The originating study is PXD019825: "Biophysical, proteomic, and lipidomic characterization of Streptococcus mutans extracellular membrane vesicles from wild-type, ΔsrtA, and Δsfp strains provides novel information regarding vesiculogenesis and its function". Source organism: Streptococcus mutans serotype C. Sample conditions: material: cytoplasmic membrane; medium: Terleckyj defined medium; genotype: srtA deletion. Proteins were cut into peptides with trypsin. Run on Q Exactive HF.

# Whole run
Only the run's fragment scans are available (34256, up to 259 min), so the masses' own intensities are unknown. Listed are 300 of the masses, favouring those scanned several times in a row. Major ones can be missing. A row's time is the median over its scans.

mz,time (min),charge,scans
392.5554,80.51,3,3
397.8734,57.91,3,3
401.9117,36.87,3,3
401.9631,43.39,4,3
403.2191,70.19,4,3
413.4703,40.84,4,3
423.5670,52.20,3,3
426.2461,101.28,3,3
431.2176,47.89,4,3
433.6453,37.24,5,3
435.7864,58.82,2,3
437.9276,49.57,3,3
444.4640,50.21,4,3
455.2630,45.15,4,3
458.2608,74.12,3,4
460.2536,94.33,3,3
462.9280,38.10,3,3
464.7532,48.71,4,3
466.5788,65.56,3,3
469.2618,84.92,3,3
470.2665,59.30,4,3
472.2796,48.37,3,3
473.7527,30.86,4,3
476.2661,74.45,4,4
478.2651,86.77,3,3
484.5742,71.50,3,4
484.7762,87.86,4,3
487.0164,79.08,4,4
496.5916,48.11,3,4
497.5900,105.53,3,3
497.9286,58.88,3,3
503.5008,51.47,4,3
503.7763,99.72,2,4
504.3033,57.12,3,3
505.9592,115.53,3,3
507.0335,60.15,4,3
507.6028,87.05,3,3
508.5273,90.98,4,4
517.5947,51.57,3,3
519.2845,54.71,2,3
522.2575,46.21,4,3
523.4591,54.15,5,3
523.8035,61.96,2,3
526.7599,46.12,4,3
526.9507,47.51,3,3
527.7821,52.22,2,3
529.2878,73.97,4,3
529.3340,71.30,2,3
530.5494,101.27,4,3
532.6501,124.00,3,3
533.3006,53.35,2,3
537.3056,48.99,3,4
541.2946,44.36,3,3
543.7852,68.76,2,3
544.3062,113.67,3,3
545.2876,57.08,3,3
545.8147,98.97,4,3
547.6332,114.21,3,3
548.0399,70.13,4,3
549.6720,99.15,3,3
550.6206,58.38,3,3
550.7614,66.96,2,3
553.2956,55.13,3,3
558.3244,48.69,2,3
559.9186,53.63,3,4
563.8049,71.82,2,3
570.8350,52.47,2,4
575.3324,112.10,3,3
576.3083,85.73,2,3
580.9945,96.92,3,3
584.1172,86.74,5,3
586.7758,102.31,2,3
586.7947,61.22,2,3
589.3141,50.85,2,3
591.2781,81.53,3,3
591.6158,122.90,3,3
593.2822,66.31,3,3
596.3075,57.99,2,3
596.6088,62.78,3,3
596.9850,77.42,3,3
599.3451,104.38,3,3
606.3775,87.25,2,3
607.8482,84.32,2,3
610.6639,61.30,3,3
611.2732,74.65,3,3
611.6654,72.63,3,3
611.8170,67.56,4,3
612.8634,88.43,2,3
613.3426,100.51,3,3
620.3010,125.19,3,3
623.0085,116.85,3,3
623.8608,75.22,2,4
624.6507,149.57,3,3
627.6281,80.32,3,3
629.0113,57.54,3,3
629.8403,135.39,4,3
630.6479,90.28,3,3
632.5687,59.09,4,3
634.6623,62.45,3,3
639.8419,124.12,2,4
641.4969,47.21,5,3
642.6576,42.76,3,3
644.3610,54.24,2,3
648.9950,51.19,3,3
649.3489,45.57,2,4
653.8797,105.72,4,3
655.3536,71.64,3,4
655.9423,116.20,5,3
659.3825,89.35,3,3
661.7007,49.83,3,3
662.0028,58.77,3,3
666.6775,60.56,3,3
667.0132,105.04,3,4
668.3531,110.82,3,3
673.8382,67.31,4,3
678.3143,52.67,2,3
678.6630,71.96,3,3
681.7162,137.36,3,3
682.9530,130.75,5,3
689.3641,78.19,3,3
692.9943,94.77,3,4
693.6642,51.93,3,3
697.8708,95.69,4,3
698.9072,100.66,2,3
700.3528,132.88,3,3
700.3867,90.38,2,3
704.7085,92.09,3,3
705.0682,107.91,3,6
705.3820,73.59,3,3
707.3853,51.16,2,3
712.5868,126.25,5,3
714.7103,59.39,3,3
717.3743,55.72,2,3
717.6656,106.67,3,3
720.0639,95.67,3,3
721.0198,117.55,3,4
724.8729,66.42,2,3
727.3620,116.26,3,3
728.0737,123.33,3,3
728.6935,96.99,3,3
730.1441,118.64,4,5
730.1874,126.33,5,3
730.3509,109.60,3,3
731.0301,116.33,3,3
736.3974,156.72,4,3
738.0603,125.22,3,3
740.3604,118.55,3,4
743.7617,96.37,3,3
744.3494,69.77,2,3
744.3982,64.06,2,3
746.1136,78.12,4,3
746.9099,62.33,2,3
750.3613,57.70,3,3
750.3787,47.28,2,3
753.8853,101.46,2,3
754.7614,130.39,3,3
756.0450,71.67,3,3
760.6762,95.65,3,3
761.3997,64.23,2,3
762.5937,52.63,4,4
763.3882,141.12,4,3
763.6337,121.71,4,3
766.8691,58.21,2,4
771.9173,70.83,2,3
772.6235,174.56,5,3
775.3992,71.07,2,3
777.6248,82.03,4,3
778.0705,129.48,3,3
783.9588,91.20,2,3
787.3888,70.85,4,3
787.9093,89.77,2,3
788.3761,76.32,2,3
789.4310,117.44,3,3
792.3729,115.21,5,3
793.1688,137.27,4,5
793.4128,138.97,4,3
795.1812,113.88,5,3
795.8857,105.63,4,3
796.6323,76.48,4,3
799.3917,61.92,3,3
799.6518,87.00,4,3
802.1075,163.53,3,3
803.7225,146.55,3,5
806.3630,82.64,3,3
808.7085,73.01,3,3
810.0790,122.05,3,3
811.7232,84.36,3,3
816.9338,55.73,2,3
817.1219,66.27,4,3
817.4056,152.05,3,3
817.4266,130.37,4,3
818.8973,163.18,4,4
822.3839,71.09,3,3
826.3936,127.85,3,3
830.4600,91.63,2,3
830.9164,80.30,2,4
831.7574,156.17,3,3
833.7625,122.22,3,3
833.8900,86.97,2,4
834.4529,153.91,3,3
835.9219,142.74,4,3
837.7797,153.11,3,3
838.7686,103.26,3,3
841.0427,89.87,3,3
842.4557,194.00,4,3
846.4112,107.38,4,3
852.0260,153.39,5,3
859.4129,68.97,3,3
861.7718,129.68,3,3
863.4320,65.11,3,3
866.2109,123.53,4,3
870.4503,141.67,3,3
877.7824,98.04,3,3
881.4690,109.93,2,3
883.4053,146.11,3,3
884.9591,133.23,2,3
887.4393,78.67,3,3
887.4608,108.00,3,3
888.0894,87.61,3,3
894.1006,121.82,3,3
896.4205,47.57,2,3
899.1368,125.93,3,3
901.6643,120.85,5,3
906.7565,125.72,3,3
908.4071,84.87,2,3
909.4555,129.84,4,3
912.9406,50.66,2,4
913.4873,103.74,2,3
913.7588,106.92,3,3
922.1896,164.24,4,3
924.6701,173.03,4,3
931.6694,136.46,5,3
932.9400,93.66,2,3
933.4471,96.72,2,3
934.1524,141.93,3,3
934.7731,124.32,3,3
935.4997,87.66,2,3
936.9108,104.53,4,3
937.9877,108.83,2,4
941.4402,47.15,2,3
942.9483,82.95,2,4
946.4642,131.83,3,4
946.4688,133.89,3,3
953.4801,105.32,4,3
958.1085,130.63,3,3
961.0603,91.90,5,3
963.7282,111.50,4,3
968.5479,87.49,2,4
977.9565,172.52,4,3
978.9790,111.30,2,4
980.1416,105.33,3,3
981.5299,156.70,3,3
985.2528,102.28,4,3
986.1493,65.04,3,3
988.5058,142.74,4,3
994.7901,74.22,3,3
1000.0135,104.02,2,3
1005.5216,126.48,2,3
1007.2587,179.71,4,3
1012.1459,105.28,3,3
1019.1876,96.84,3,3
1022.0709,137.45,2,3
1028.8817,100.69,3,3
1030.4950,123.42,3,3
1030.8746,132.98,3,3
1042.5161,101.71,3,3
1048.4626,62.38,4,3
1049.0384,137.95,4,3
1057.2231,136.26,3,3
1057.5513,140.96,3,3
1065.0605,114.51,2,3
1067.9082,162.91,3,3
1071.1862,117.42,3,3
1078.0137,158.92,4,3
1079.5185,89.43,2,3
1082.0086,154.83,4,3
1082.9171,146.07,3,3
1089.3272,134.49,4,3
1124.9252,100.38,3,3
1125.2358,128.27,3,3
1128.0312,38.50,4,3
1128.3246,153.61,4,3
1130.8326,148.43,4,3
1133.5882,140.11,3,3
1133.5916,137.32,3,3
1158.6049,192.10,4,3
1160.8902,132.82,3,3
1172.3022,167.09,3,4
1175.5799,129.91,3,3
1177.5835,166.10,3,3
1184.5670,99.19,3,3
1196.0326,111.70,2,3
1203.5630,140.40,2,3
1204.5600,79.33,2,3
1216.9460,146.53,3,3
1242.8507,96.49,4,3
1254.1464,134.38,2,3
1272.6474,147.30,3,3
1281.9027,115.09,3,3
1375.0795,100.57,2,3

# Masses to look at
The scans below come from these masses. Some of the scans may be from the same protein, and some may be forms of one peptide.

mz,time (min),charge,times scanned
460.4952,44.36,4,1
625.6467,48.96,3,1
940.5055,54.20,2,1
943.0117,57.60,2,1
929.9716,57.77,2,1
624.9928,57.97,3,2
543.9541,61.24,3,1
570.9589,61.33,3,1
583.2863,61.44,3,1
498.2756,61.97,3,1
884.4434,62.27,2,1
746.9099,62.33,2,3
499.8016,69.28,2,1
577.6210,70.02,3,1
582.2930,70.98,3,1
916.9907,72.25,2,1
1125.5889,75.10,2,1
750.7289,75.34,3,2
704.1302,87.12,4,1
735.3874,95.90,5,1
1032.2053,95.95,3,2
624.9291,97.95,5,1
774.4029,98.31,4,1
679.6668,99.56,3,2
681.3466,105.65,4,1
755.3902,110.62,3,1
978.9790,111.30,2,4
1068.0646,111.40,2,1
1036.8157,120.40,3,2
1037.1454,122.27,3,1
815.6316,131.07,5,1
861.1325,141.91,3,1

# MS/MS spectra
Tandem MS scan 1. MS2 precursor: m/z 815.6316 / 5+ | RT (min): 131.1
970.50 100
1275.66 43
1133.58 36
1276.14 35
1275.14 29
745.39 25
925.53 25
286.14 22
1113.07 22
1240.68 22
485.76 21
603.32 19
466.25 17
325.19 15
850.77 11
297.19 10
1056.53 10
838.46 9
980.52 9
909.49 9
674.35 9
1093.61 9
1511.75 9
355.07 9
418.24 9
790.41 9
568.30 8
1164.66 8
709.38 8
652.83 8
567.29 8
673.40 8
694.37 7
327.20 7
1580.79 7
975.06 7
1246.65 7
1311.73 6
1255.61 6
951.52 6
Matches: {"DVAPIEEVKAAIAAFPGAVLEDDIKHQIYPQAANAVGSR": "good"}
What each peak is:
286.14: b3
325.19: internal-PGAV
327.20: internal-AAIA
418.24: y4
485.76: y10^2+
567.29: y11^2+
568.30: internal-PIEEV
603.32: y6
674.35: y7
745.39: y8
970.50: y10
1056.53: y19^2+
1113.07: y20^2+
1133.58: y11
1246.65: y12
1275.14: y24^2+
1511.75: y14

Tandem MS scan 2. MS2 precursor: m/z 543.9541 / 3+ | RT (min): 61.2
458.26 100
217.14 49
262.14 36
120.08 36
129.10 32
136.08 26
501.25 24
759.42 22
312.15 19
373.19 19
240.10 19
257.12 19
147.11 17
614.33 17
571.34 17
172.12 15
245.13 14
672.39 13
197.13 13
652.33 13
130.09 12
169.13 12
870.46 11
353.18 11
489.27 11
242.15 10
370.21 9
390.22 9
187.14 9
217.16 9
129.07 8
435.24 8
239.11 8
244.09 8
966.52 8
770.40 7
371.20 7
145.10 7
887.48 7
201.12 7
Matches: {"MIQQLEQSTLPVDK": "firm"}
What each peak is:
129.10: y1-H2O
130.09: y1-NH3
147.11: y1
169.13: internal-PV-CO
197.13: internal-PV
217.14: a2
242.15: internal-IQ
245.13: b2
257.12: internal-QQ
262.14: y2
312.15: internal-PVD
370.21: internal-IQQ
373.19: b3
435.24: y8-H2O^2+
458.26: y4
501.25: b4
571.34: y5
614.33: b5
672.39: y6
759.42: y7
870.46: y8-NH3
887.48: y8

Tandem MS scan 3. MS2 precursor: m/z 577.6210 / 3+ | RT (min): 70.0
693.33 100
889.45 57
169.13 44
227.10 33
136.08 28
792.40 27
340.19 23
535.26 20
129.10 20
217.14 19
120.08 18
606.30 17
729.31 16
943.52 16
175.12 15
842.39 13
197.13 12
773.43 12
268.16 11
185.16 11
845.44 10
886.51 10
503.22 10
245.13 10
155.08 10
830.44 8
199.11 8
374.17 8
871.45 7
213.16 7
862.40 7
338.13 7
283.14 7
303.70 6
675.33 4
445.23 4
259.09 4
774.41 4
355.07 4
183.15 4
Matches: {"IMEEPELPVSATC(+57.02)VR": "firm"}
What each peak is:
169.13: internal-PV-CO
175.12: y1
197.13: internal-PV
199.11: internal-EP-CO
217.14: a2
227.10: internal-EP
245.13: b2
259.09: internal-EE
340.19: internal-PEL
374.17: b3
445.23: y8^2+
503.22: b4
535.26: y4
606.30: y5
675.33: y6-H2O
693.33: y6
729.31: b6
792.40: y7
842.39: b7
871.45: y8-H2O
889.45: y8

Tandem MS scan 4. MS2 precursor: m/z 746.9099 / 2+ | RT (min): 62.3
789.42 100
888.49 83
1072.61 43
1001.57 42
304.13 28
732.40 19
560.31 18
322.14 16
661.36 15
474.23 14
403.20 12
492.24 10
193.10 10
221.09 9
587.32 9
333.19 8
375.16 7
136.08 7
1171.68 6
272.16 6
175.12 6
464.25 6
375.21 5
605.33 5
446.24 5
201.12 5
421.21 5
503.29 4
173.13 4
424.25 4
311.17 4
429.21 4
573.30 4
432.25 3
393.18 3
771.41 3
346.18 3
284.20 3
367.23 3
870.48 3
Matches: {"GYTVAIVGATGAVGTR": "firm"}
What each peak is:
136.08: Imm-Y
173.13: internal-TV-CO
175.12: y1
193.10: a2
201.12: internal-TV
221.09: b2
272.16: internal-TVA
284.20: internal-VAI
304.13: b3-H2O
322.14: b3
333.19: y3
403.20: b4-H2O
421.21: b4
432.25: y4
464.25: a5
474.23: b5-H2O
492.24: b5
503.29: y5
560.31: y6
587.32: b6-H2O
605.33: b6
661.36: y7
732.40: y8
771.41: y9-H2O
789.42: y9
870.48: y10-H2O
888.49: y10
1001.57: y11
1072.61: y12
1171.68: y13

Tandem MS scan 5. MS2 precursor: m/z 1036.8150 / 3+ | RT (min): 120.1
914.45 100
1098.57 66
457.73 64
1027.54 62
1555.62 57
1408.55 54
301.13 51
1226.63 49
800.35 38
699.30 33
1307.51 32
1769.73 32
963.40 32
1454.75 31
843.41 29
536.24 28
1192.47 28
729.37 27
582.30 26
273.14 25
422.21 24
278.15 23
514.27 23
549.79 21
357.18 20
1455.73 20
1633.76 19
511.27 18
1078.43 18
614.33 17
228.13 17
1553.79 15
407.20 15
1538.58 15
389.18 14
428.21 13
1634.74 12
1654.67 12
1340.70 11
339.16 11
Matches: {"HYPIAFNALAQIDVFTDNDYTYEEMK": "firm"}
What each peak is:
273.14: a2
278.15: y2
301.13: b2
357.18: internal-QID
389.18: y3-H2O
407.20: y3
422.21: b7^2+
428.21: internal-AQID
457.73: b8^2+
511.27: b4
514.27: b9^2+
536.24: y4
549.79: b10^2+
582.30: b5
614.33: internal-PIAFNA
699.30: y5
729.37: b6
800.35: y6
843.41: b7
914.45: b8
963.40: y7
1027.54: b9
1078.43: y8
1098.57: b10
1192.47: y9
1226.63: b11
1307.51: y10
1408.55: y11
1454.75: b13
1538.58: y12-NH3
1553.79: b14
1555.62: y12
1654.67: y13
1769.73: y14

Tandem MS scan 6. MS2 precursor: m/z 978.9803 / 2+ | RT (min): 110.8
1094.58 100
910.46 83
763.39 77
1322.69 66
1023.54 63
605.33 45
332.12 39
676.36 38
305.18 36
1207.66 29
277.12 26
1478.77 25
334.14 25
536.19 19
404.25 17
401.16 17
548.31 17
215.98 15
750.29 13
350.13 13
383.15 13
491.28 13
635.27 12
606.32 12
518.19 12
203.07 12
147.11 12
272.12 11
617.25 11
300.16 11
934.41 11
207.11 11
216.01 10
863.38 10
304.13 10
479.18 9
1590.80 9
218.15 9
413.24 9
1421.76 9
Matches: {"DSFEGVDIALFSAGGSVSAK": "firm"}
What each peak is:
147.11: y1
203.07: b2
218.15: y2
272.12: internal-GVD
277.12: internal-FE
300.16: internal-DIA
305.18: y3
332.12: b3-H2O
334.14: internal-FEG
350.13: b3
401.16: internal-EGVD
404.25: y4
413.24: internal-DIAL
479.18: b4
491.28: y5
518.19: b5-H2O
536.19: b5
605.33: y7
617.25: b6-H2O
635.27: b6
676.36: y8
750.29: b7
763.39: y9
863.38: b8
910.46: y10
934.41: b9
1023.54: y11
1094.58: y12
1207.66: y13
1322.69: y14
1421.76: y15
1478.77: y16
1590.80: y17-NH3

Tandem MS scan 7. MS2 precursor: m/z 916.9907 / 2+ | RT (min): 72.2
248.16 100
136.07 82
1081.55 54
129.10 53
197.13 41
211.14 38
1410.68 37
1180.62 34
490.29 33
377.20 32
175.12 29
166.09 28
Matches: {"VPILFSHSEAVYIETK": "good"}
What each peak is:
129.10: y1-H2O
136.07: Imm-Y
197.13: b2
211.14: internal-PI
248.16: y2
377.20: y3
490.29: y4
1081.55: b10
1180.62: b11
1410.68: y12

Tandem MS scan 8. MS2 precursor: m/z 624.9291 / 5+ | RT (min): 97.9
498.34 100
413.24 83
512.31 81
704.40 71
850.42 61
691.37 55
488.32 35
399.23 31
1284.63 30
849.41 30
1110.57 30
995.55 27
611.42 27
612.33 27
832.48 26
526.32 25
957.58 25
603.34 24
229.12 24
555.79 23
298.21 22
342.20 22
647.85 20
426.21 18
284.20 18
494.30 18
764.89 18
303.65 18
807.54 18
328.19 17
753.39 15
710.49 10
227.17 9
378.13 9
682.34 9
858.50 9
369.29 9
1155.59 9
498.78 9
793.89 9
Matches: {"AVVKKPDIYIFDDSFSALDYKTDSLLR as its M+1 isotope": "good"}
What each peak is:
378.13: internal-FDD
488.32: y4
555.79: y9^2+
603.34: y5
612.33: y10^2+
647.85: y11^2+
691.37: y12^2+
704.40: y6
764.89: y13^2+
832.48: y7
995.55: y8
1110.57: y9

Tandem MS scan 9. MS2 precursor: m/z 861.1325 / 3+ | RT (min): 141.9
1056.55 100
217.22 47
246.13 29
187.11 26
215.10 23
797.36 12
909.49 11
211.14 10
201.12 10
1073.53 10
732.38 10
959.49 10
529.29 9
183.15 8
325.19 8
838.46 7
Matches: {"DVAPIEEVKAAIAAFPGAVLEDDIK": "tentative"}
What each peak is:
183.15: internal-PI-CO
187.11: a2
211.14: internal-PI
215.10: b2
325.19: internal-PGAV
732.38: y6
959.49: y9
1056.55: y10

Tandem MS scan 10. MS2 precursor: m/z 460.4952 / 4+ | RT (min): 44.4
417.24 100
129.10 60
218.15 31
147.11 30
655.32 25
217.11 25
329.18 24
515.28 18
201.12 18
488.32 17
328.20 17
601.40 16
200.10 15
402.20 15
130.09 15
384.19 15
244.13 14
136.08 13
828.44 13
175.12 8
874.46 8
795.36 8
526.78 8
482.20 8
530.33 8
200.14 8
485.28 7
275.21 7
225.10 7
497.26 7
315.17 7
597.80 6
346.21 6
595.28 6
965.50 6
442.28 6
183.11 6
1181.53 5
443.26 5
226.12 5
Matches: {"KDASLAELHSAADIAQAK": "firm"}
What each peak is:
129.10: y1-H2O
130.09: y1-NH3
147.11: y1
200.10: internal-AQ
200.14: y2-H2O
201.12: y2-NH3
218.15: y2
225.10: internal-HS
226.12: b2-H2O
244.13: b2
315.17: b3
328.20: y3-H2O
329.18: y3-NH3
346.21: y3
384.19: b4-H2O
402.20: b4
417.24: y4
497.26: b5-H2O
515.28: b5
526.78: b10^2+
530.33: y5
597.80: b12^2+
655.32: b13^2+
828.44: b8
874.46: y9
965.50: b9

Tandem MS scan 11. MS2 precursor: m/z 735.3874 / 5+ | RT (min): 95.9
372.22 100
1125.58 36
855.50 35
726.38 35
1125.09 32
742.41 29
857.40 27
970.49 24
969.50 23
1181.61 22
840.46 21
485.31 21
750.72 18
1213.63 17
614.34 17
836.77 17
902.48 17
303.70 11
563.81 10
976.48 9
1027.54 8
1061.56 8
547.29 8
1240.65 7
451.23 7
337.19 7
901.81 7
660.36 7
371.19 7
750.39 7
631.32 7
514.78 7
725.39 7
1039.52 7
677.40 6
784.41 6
Matches: {"KIMEEPELPVSATC(+57.02)VRVPILFSHSEAVYIETK": "tentative"}
What each peak is:
631.32: b5
857.40: b7
901.81: y24^3+
970.49: b8
1039.52: y9
1240.65: b22-NH3^2+
Further peaks fit a co-eluting peptide: IKKDPSTAADVFSLPHDQLGQLVDSGVIQEIPQK, charge 5, m/z 735.60; its peaks: y3 372.22, b4 485.31, y6 742.41, y7 855.50, b10 1027.54

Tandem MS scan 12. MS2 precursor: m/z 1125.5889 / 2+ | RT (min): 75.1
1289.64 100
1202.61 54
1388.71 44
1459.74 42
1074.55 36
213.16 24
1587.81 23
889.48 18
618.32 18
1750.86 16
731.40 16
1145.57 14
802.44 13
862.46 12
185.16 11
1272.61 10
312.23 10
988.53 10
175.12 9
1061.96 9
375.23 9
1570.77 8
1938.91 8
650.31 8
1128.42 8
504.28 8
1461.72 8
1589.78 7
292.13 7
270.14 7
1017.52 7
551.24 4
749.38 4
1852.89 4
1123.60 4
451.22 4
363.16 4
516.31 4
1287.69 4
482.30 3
Matches: {"VIVSTYQAVSGAGQSAINETVR": "firm"}
What each peak is:
175.12: y1
185.16: a2
213.16: b2
292.13: internal-YQ
312.23: b3
363.16: internal-YQA
375.23: y3
451.22: internal-VSTY
482.30: b5-H2O
504.28: y4
618.32: y5
731.40: y6
802.44: y7
862.46: b8
889.48: y8
1017.52: y9
1074.55: y10
1202.61: y12
1272.61: y13-NH3
1289.64: y13
1388.71: y14
1459.74: y15
1570.77: y16-NH3
1587.81: y16
1750.86: y17

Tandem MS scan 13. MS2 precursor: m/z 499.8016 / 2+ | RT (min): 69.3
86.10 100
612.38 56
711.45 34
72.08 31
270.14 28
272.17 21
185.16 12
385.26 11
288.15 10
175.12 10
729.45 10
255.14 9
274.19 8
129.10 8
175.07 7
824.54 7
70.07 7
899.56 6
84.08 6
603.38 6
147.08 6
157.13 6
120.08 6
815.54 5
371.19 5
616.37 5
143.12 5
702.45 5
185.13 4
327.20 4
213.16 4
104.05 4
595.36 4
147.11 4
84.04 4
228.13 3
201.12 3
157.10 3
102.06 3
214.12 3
Matches: {"SSLVNLIPR": "firm"}
What each peak is:
70.07: Imm-P
72.08: Imm-V
86.10: Imm-L/I
147.08: a2
175.07: b2
175.12: y1
185.16: internal-LV-CO
201.12: internal-SL
213.16: internal-LV
214.12: internal-VN
228.13: internal-NL
255.14: y2-NH3
270.14: b3-H2O
272.17: y2
288.15: b3
327.20: internal-LVN
385.26: y3
595.36: y5-NH3
612.38: y5
711.45: y6
824.54: y7

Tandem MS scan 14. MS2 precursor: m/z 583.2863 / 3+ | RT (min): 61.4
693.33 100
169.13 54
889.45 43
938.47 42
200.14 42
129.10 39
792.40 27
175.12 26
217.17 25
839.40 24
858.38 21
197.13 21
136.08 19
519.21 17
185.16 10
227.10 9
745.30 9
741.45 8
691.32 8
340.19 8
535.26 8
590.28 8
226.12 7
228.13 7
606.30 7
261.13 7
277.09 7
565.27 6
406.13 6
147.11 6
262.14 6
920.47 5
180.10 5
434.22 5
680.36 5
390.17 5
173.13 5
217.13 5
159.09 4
Matches: {"IM(+15.99)EEPELPVSATC(+57.02)VR as its M+1 isotope": "firm"}
What each peak is:
175.12: y1
197.13: b2-CH4SO
227.10: internal-EP
261.13: b2
277.09: internal-M(+15.99)E
340.19: internal-PEL
390.17: b3
406.13: internal-M(+15.99)EE
434.22: y3
519.21: b4
535.26: y4
606.30: y5
693.33: y6
745.30: b6
792.40: y7
858.38: b7
889.45: y8

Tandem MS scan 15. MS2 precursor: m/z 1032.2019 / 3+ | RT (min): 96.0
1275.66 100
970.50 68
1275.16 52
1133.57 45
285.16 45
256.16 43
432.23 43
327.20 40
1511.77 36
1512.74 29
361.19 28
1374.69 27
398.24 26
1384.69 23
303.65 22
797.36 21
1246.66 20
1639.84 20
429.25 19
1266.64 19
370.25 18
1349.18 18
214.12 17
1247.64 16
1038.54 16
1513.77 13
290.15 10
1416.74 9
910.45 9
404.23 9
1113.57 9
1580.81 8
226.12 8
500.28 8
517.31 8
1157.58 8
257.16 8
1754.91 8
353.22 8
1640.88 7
Matches: {"AAIAAFPGAVLEDDIKHQ(+0.98)IYPQAANAVGSR": "tentative"}
What each peak is:
226.12: internal-PQ
256.16: b3
285.16: internal-NAV
290.15: internal-AAF
327.20: b4
370.25: a5
398.24: b5
970.50: y10
1113.57: y20^2+
1133.57: y11
1246.66: y12
1266.64: y24-H2O^2+
1275.66: y24^2+
1349.18: y25^2+
1384.69: y26^2+
1512.74: y14

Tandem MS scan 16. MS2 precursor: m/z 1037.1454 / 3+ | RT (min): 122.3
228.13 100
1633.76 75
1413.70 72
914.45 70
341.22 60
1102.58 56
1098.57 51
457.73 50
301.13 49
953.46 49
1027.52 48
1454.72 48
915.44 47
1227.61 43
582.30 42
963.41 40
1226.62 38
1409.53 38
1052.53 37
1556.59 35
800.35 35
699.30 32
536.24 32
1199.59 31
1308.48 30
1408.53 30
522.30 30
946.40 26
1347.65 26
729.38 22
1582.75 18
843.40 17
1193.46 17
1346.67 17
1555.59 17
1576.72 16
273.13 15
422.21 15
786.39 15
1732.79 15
Relative to scan 5, the neutral mass is about 0.99 Da heavier. The peaks in common include scan 5's b9, b10, b11, b13, y4, y5, y6 and y7. Moved by the same mass: scan 5's y9 to 1193.46, y10 to 1308.48, y11 to 1409.53, y12 to 1556.59.
Matches: {"HYPIAFNALAQIDVFTDN(+0.98)DYTYEEMK": "good"}
What each peak is:
273.13: a2
301.13: b2
422.21: b7^2+
457.73: b8^2+
536.24: y4
582.30: b5
699.30: y5
729.38: b6
800.35: y6
843.40: b7
914.45: b8
946.40: y7-NH3
963.41: y7
1027.52: b9
1098.57: b10
1193.46: y9
1226.62: b11
1308.48: y10
1409.53: y11
1454.72: b13
1556.59: y12

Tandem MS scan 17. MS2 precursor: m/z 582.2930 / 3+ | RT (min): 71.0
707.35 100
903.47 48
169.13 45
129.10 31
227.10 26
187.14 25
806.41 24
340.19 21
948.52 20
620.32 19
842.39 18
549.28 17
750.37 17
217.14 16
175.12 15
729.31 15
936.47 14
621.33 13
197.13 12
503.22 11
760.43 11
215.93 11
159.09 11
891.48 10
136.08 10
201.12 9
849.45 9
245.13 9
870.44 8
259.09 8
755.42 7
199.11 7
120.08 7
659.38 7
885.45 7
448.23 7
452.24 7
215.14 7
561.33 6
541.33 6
Against scan 3, the neutral mass is about 14.02 Da heavier. Recurring here: scan 3's b2, b4, b6, b7 and y1. Moved by the same mass: that scan's y4 to 549.28, y5 to 620.32, y6 to 707.35, y7 to 806.41, y8 to 903.47.
Matches: {"IMEEPELPVSATC(+71.04)VR": "fair"}
What each peak is:
169.13: internal-PV-CO
175.12: y1
197.13: internal-PV
199.11: internal-EP-CO
217.14: a2
227.10: internal-EP
245.13: b2
259.09: internal-EE
340.19: internal-PEL
448.23: y3
452.24: y8^2+
503.22: b4
549.28: y4
620.32: y5
707.35: y6
729.31: b6
806.41: y7
842.39: b7
885.45: y8-H2O
903.47: y8

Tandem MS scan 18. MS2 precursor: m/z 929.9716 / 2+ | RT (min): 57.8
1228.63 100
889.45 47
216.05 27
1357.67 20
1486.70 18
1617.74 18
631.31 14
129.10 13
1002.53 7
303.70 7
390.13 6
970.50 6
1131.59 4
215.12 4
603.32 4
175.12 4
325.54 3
Compared with scan 3, the neutral mass is about 128.09 Da heavier. Shared peaks include that scan's y1 and y8. Moved by the same mass: scan 3's b4 to 631.31 (b5 here), b7 to 970.50 (b8 here).
Matches: {"KIMEEPELPVSATC(+57.02)VR": "firm"}
What each peak is:
175.12: y1
390.13: internal-MEE
603.32: a5
631.31: b5
889.45: y8
970.50: b8
1002.53: y9
1131.59: y10
1228.63: y11
1357.67: y12
1486.70: y13
1617.74: y14

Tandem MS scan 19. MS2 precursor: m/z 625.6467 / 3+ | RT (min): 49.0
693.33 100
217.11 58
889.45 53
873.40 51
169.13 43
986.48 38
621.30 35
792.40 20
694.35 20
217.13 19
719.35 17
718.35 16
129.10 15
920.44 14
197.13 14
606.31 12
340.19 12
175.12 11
Relative to scan 18, this peptide measures about 15.99 Da heavier. The peaks in common include that scan's y1 and y8. Shifted by that mass: that scan's b8 to 986.48.
Matches: {"KIM(+15.99)EEPELPVSATC(+57.02)VR": "good"}
What each peak is:
169.13: internal-PV-CO
175.12: y1
197.13: internal-PV
340.19: internal-PEL
606.31: y5
693.33: y6
792.40: y7
873.40: b7
889.45: y8
986.48: b8

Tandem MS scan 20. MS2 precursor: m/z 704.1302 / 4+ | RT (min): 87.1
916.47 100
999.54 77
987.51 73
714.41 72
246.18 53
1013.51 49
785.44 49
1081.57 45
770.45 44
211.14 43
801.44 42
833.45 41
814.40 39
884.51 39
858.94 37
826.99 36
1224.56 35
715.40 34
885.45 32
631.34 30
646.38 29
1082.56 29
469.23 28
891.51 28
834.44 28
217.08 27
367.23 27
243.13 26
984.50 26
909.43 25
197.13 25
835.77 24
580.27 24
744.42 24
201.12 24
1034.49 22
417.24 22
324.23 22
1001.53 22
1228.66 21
Matches: {"VPILFSHSEAVYIETKDVAPIEEVK": "good"}
What each peak is:
197.13: b2
246.18: y2
324.23: internal-PIL
469.23: internal-PIEE
714.41: y6
785.44: y7
884.51: y8
999.54: y9
1001.53: y18-H2O^2+
1081.57: b10

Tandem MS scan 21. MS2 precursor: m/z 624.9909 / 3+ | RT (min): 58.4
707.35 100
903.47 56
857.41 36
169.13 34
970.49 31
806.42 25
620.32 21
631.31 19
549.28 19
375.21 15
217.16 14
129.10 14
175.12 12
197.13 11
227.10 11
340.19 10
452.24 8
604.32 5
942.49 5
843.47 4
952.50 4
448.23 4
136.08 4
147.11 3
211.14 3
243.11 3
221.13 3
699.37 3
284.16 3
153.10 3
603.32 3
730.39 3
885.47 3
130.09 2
Relative to scan 18, the neutral mass is about 14.02 Da heavier. The peaks in common include that scan's b5, b8 and y1. Moved by the same mass: that scan's y8 to 903.47.
Matches: {"KIMEEPELPVSATC(+71.04)VR": "fair"}
What each peak is:
169.13: internal-PV-CO
175.12: y1
197.13: internal-PV
211.14: internal-LP
227.10: internal-EP
284.16: internal-PVS
340.19: internal-PEL
448.23: y3
452.24: y8^2+
549.28: y4
603.32: a5
620.32: y5
631.31: b5
707.35: y6
806.42: y7
857.41: b7
885.47: y8-H2O
903.47: y8
970.49: b8

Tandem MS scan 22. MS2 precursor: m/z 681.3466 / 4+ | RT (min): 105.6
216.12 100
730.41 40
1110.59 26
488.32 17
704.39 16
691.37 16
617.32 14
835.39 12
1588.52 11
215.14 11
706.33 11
Matches: {"KPDIYIFDDSFSALDYKTDSLLR": "good"}
What each peak is:
488.32: y4
617.32: b5
691.37: y12^2+
704.39: y6
706.33: b12-NH3^2+
730.41: b6
1110.59: y9

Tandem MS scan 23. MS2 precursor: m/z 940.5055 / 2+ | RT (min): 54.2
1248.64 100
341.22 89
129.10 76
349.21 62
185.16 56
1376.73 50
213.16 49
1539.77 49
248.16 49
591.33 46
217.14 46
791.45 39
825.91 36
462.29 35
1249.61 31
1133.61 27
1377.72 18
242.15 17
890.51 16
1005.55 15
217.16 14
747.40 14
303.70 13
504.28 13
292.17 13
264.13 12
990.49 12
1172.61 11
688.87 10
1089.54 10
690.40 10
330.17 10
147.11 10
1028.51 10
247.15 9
Matches: {"VLQYKDQDVTVELTTK": "firm"}
What each peak is:
129.10: y1-H2O
147.11: y1
185.16: a2
213.16: b2
242.15: internal-LQ
248.16: y2
292.17: internal-YK
330.17: internal-TVE
341.22: b3
349.21: y3
462.29: y4
504.28: b4
591.33: y5
688.87: y12^2+
690.40: y6
747.40: b6
791.45: y7
825.91: y14-NH3^2+
890.51: y8
990.49: b8
1005.55: y9
1089.54: b9
1133.61: y10
1172.61: b10-H2O
1248.64: y11
1376.73: y12
1539.77: y13

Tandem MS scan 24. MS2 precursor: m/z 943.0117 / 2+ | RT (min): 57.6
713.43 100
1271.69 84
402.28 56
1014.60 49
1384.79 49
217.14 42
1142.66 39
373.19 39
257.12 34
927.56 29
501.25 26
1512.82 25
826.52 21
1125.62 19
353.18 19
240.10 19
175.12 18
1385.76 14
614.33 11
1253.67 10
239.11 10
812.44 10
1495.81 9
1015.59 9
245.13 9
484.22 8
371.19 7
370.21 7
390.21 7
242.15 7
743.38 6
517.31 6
Against scan 2, this peptide measures about 255.17 Da heavier. Shared peaks include that scan's b2, b3, b4 and b5. Moved by the same mass: scan 2's y1 to 402.28 (y3 here), y2 to 517.31 (y4 here), y4 to 713.43 (y6 here), y5 to 826.52 (y7 here), y6 to 927.56 (y8 here).
Matches: {"MIQQLEQSTLPVDKVR": "firm"}
What each peak is:
175.12: y1
217.14: a2
242.15: internal-IQ
245.13: b2
257.12: internal-QQ
353.18: internal-QLE-H2O
370.21: internal-IQQ
371.19: internal-QLE
373.19: b3
402.28: y3
484.22: b4-NH3
501.25: b4
517.31: y4
614.33: b5
713.43: y6
743.38: b6
812.44: y14-NH3^2+
826.52: y7
927.56: y8
1014.60: y9
1125.62: y10-NH3
1142.66: y10
1253.67: y11-H2O
1271.69: y11
1384.79: y12
1495.81: y13-NH3
1512.82: y13

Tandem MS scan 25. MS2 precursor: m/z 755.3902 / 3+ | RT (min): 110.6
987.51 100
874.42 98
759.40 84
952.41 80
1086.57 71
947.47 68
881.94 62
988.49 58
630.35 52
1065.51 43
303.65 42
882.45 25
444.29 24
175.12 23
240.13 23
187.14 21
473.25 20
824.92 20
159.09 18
Matches: {"VGTIMNADQIIVLDEGEIVGR + a sodium ion in place of a proton (+21.982 Da) (site open)": "good"}
What each peak is:
175.12: y1
240.13: b3-H2O
444.29: y4
630.35: y6
759.40: y7
824.92: y15^2+
874.42: y8
881.94: y16^2+
947.47: y17^2+
952.41: b9
987.51: y9
1065.51: b10
1086.57: y10

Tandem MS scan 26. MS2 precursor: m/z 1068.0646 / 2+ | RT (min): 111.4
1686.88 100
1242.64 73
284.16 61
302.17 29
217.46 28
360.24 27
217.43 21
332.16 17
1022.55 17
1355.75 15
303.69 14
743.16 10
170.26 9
Matches: {"STIFPSFIGYTIAVYDGRK": "good"}
What each peak is:
284.16: b3-H2O
302.17: b3
332.16: internal-FPS
360.24: y3
1022.55: y9
1242.64: y11
1355.75: y12
1686.88: y15

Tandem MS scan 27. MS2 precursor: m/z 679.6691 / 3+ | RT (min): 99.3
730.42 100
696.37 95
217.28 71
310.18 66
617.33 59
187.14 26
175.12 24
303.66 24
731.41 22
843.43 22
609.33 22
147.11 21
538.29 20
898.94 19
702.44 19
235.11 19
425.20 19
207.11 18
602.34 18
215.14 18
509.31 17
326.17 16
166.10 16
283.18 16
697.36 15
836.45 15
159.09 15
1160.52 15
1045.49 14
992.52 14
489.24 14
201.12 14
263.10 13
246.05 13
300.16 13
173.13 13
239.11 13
Compared with scan 22, the neutral mass is about 685.37 Da lighter. Shared peaks include that scan's b5 and b6. Moved by the same mass: scan 22's y9 to 425.20 (y3 here).
Matches: {"KPDIYIFDDSFSALDYK": "firm"}
What each peak is:
147.11: y1
207.11: internal-SF-CO
235.11: internal-SF
263.10: internal-FD
300.16: internal-ALD
310.18: y2
326.17: internal-PDI
425.20: y3
489.24: internal-PDIY
538.29: y4
609.33: y5
617.33: b5
696.37: y6
730.42: b6
843.43: y7
992.52: b8
1045.49: y9
1160.52: y10

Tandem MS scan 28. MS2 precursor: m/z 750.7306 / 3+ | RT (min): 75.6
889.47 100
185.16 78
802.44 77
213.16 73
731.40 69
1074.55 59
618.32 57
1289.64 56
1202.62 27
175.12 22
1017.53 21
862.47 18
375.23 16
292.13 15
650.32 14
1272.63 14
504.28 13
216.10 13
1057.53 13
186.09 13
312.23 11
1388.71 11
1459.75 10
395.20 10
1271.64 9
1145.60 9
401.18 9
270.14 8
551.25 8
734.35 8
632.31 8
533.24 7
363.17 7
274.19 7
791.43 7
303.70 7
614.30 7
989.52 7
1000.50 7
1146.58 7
Same neutral mass as scan 12, in a different charge state and at about the same time. Shared peaks include that scan's y7, y8, y9, y10, y12, y13, y14 and y15.
Matches: {"VIVSTYQAVSGAGQSAINETVR": "firm"}
What each peak is:
175.12: y1
185.16: a2
186.09: internal-GQ
213.16: b2
216.10: internal-QS
274.19: y2
292.13: internal-YQ
312.23: b3
363.17: internal-YQA
375.23: y3
504.28: y4
618.32: y5
731.40: y6
791.43: b7
802.44: y7
862.47: b8
889.47: y8
1000.50: y9-NH3
1017.53: y9
1057.53: y10-NH3
1074.55: y10
1145.60: y11
1202.62: y12
1271.64: y13-H2O
1289.64: y13
1388.71: y14
1459.75: y15

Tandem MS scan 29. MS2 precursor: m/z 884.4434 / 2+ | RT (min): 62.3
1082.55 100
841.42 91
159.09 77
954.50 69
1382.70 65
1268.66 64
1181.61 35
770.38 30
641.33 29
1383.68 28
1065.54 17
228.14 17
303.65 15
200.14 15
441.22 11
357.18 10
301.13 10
Matches: {"GAAWNSVQIAESLHER": "firm"}
What each peak is:
159.09: Imm-W
200.14: internal-VQ-CO
228.14: internal-VQ
301.13: internal-WN
441.22: y3
641.33: y5
770.38: y6
841.42: y7
954.50: y8
1065.54: y9-NH3
1082.55: y9
1181.61: y10
1268.66: y11
1382.70: y12

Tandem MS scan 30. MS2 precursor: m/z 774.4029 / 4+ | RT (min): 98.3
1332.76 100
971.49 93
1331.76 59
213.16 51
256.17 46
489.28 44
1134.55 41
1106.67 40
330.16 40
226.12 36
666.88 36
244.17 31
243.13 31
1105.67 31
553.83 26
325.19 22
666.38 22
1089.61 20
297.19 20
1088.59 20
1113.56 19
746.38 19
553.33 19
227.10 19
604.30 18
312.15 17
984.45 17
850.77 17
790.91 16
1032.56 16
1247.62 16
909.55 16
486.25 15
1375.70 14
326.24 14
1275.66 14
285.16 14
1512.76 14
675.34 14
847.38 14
Matches: {"AAIAAFPGAVLEDDIKHQIYPQAAN(+0.98)AVGSR": "good"}
What each peak is:
226.12: internal-PGA
256.17: b3
325.19: internal-PGAV
486.25: y10^2+
489.28: y5
604.30: y6
675.34: y7
746.38: y8
850.77: y24^3+
971.49: y10
1113.56: y20^2+
1134.55: y11
1247.62: y12
1275.66: y24^2+
1375.70: y13
1512.76: y14

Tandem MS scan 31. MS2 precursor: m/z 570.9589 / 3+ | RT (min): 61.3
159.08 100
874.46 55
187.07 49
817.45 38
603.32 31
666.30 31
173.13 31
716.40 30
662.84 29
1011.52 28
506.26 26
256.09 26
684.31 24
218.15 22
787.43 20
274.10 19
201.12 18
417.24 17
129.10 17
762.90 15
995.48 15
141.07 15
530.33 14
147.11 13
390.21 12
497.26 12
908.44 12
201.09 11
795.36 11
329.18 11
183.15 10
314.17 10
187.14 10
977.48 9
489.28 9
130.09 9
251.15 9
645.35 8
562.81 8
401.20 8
Relative to scan 10, the neutral mass is about 128.10 Da lighter. The peaks in common include scan 10's y1, y2, y4, y5 and y9. Shifted by that mass: scan 10's b3 to 187.07 (b2 here), b4 to 274.10 (b3 here).
Matches: {"DASLAELHSAADIAQAK": "firm"}
What each peak is:
129.10: y1-H2O
130.09: y1-NH3
147.11: y1
159.08: a2
187.07: b2
201.09: internal-AE
201.12: y2-NH3
218.15: y2
251.15: internal-LH
256.09: b3-H2O
274.10: b3
314.17: internal-LAE
329.18: y3-NH3
401.20: internal-SLAE
417.24: y4
497.26: y10-H2O^2+
506.26: y10^2+
530.33: y5
562.81: y11^2+
645.35: y6
662.84: y13^2+
716.40: y7
762.90: y15^2+
787.43: y8
874.46: y9
995.48: b10
1011.52: y10

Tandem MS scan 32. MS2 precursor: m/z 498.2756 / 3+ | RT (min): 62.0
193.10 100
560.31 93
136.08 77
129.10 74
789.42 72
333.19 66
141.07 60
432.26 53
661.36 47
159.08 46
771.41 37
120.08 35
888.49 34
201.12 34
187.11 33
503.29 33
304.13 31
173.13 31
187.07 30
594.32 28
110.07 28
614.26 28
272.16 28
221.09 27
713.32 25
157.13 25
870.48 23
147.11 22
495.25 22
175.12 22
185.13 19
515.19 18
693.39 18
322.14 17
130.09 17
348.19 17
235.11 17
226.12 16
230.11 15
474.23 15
The same neutral mass as scan 4, in a different charge state and at about the same time. Shared peaks include that scan's y1, y3, y4, y5, y6, y7, y9 and y10.
Matches: {"GYTVAIVGATGAVGTR": "firm"}
What each peak is:
136.08: Imm-Y
141.07: internal-TG-H2O
157.13: internal-AI-CO
159.08: internal-TG
173.13: internal-TV-CO
175.12: y1
185.13: internal-AI
193.10: a2
201.12: internal-TV
221.09: b2
230.11: internal-GAT
272.16: internal-TVA
304.13: b3-H2O
322.14: b3
333.19: y3
432.26: y4
474.23: b5-H2O
503.29: y5
560.31: y6
661.36: y7
771.41: y9-H2O
789.42: y9
870.48: y10-H2O
888.49: y10
Further peaks fit a co-eluting peptide: ADVDFDHVVFSNK, charge 3, m/z 498.24; its peaks: y1 147.11, b2 187.07, y3 348.19, y4 495.25, y5 594.32, y6 693.39

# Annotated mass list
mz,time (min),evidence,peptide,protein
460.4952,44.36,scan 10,KDASLAELHSAADIAQAK,a variant or close relative of ABC transporter ATP-binding protein (A0AAX1K576)
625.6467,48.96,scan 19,KIM(+15.99)EEPELPVSATC(+57.02)VR,asd
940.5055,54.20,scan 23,VLQYKDQDVTVELTTK,asd
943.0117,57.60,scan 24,MIQQLEQSTLPVDKVR,asd
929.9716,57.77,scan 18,KIMEEPELPVSATC(+57.02)VR,asd
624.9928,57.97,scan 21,KIMEEPELPVSATC(+71.04)VR (uncertain),"asd, if the peptide is right"
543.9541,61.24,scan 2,MIQQLEQSTLPVDK,asd
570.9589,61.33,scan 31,DASLAELHSAADIAQAK,ABC transporter ATP-binding protein (A0AAX1K576)
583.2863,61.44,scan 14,IM(+15.99)EEPELPVSATC(+57.02)VR as its M+1 isotope,asd
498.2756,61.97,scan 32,GYTVAIVGATGAVGTR,asd
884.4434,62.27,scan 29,GAAWNSVQIAESLHER,asd
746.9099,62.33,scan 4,GYTVAIVGATGAVGTR,asd
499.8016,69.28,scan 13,SSLVNLIPR,ABC transporter ATP-binding protein (A0AAX1K576)
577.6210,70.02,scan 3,IMEEPELPVSATC(+57.02)VR,asd
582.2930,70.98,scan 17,IMEEPELPVSATC(+71.04)VR (uncertain),"asd, if the peptide is right"
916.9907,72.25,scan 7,VPILFSHSEAVYIETK,asd
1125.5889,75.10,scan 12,VIVSTYQAVSGAGQSAINETVR,asd
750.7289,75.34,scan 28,VIVSTYQAVSGAGQSAINETVR,asd
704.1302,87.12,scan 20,VPILFSHSEAVYIETKDVAPIEEVK,asd
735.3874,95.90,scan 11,KIMEEPELPVSATC(+57.02)VRVPILFSHSEAVYIETK (uncertain),"asd, if the peptide is right"
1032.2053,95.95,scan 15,AAIAAFPGAVLEDDIKHQ(+0.98)IYPQAANAVGSR (only a guess),"asd, if the peptide is right"
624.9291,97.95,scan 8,AVVKKPDIYIFDDSFSALDYKTDSLLR as its M+1 isotope,ABC transporter ATP-binding protein (A0AAX1K576)
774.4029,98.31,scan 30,AAIAAFPGAVLEDDIKHQIYPQAAN(+0.98)AVGSR,asd
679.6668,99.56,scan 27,KPDIYIFDDSFSALDYK,ABC transporter ATP-binding protein (A0AAX1K576)
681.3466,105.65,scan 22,KPDIYIFDDSFSALDYKTDSLLR,ABC transporter ATP-binding protein (A0AAX1K576)
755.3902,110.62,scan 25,"VGTIMNADQIIVLDEGEIVGR plus a sodium ion in place of a proton (+21.982 Da), site not determined",ABC transporter ATP-binding protein (A0AAX1K576)
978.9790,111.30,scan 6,DSFEGVDIALFSAGGSVSAK,asd
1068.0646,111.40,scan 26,STIFPSFIGYTIAVYDGRK,rpsS
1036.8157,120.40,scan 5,HYPIAFNALAQIDVFTDNDYTYEEMK,asd
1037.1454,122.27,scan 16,HYPIAFNALAQIDVFTDN(+0.98)DYTYEEMK,asd
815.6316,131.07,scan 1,DVAPIEEVKAAIAAFPGAVLEDDIKHQIYPQAANAVGSR,asd
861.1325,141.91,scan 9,DVAPIEEVKAAIAAFPGAVLEDDIK (uncertain),"asd, if the peptide is right"

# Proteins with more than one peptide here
- Scans 1, 2, 3, 4, 5, 6, 7, 12, 14, 16, 18, 19, 20, 23, 24, 28, 29, 30 and 32: 14 peptides of Aspartate-semialdehyde dehydrogenase (asd, P10539). These scans cover residues 2-33, 44-79, 149-170, 198-223, 230-300 and 329-344 of its 358 residues. Scans 9, 11, 15, 17 and 21 may belong here too.
- Scans 8, 10, 13, 22, 25, 27 and 31: 7 peptides of ABC transporter ATP-binding protein (IGS65_003645, A0AAX1K576) or of its close relatives.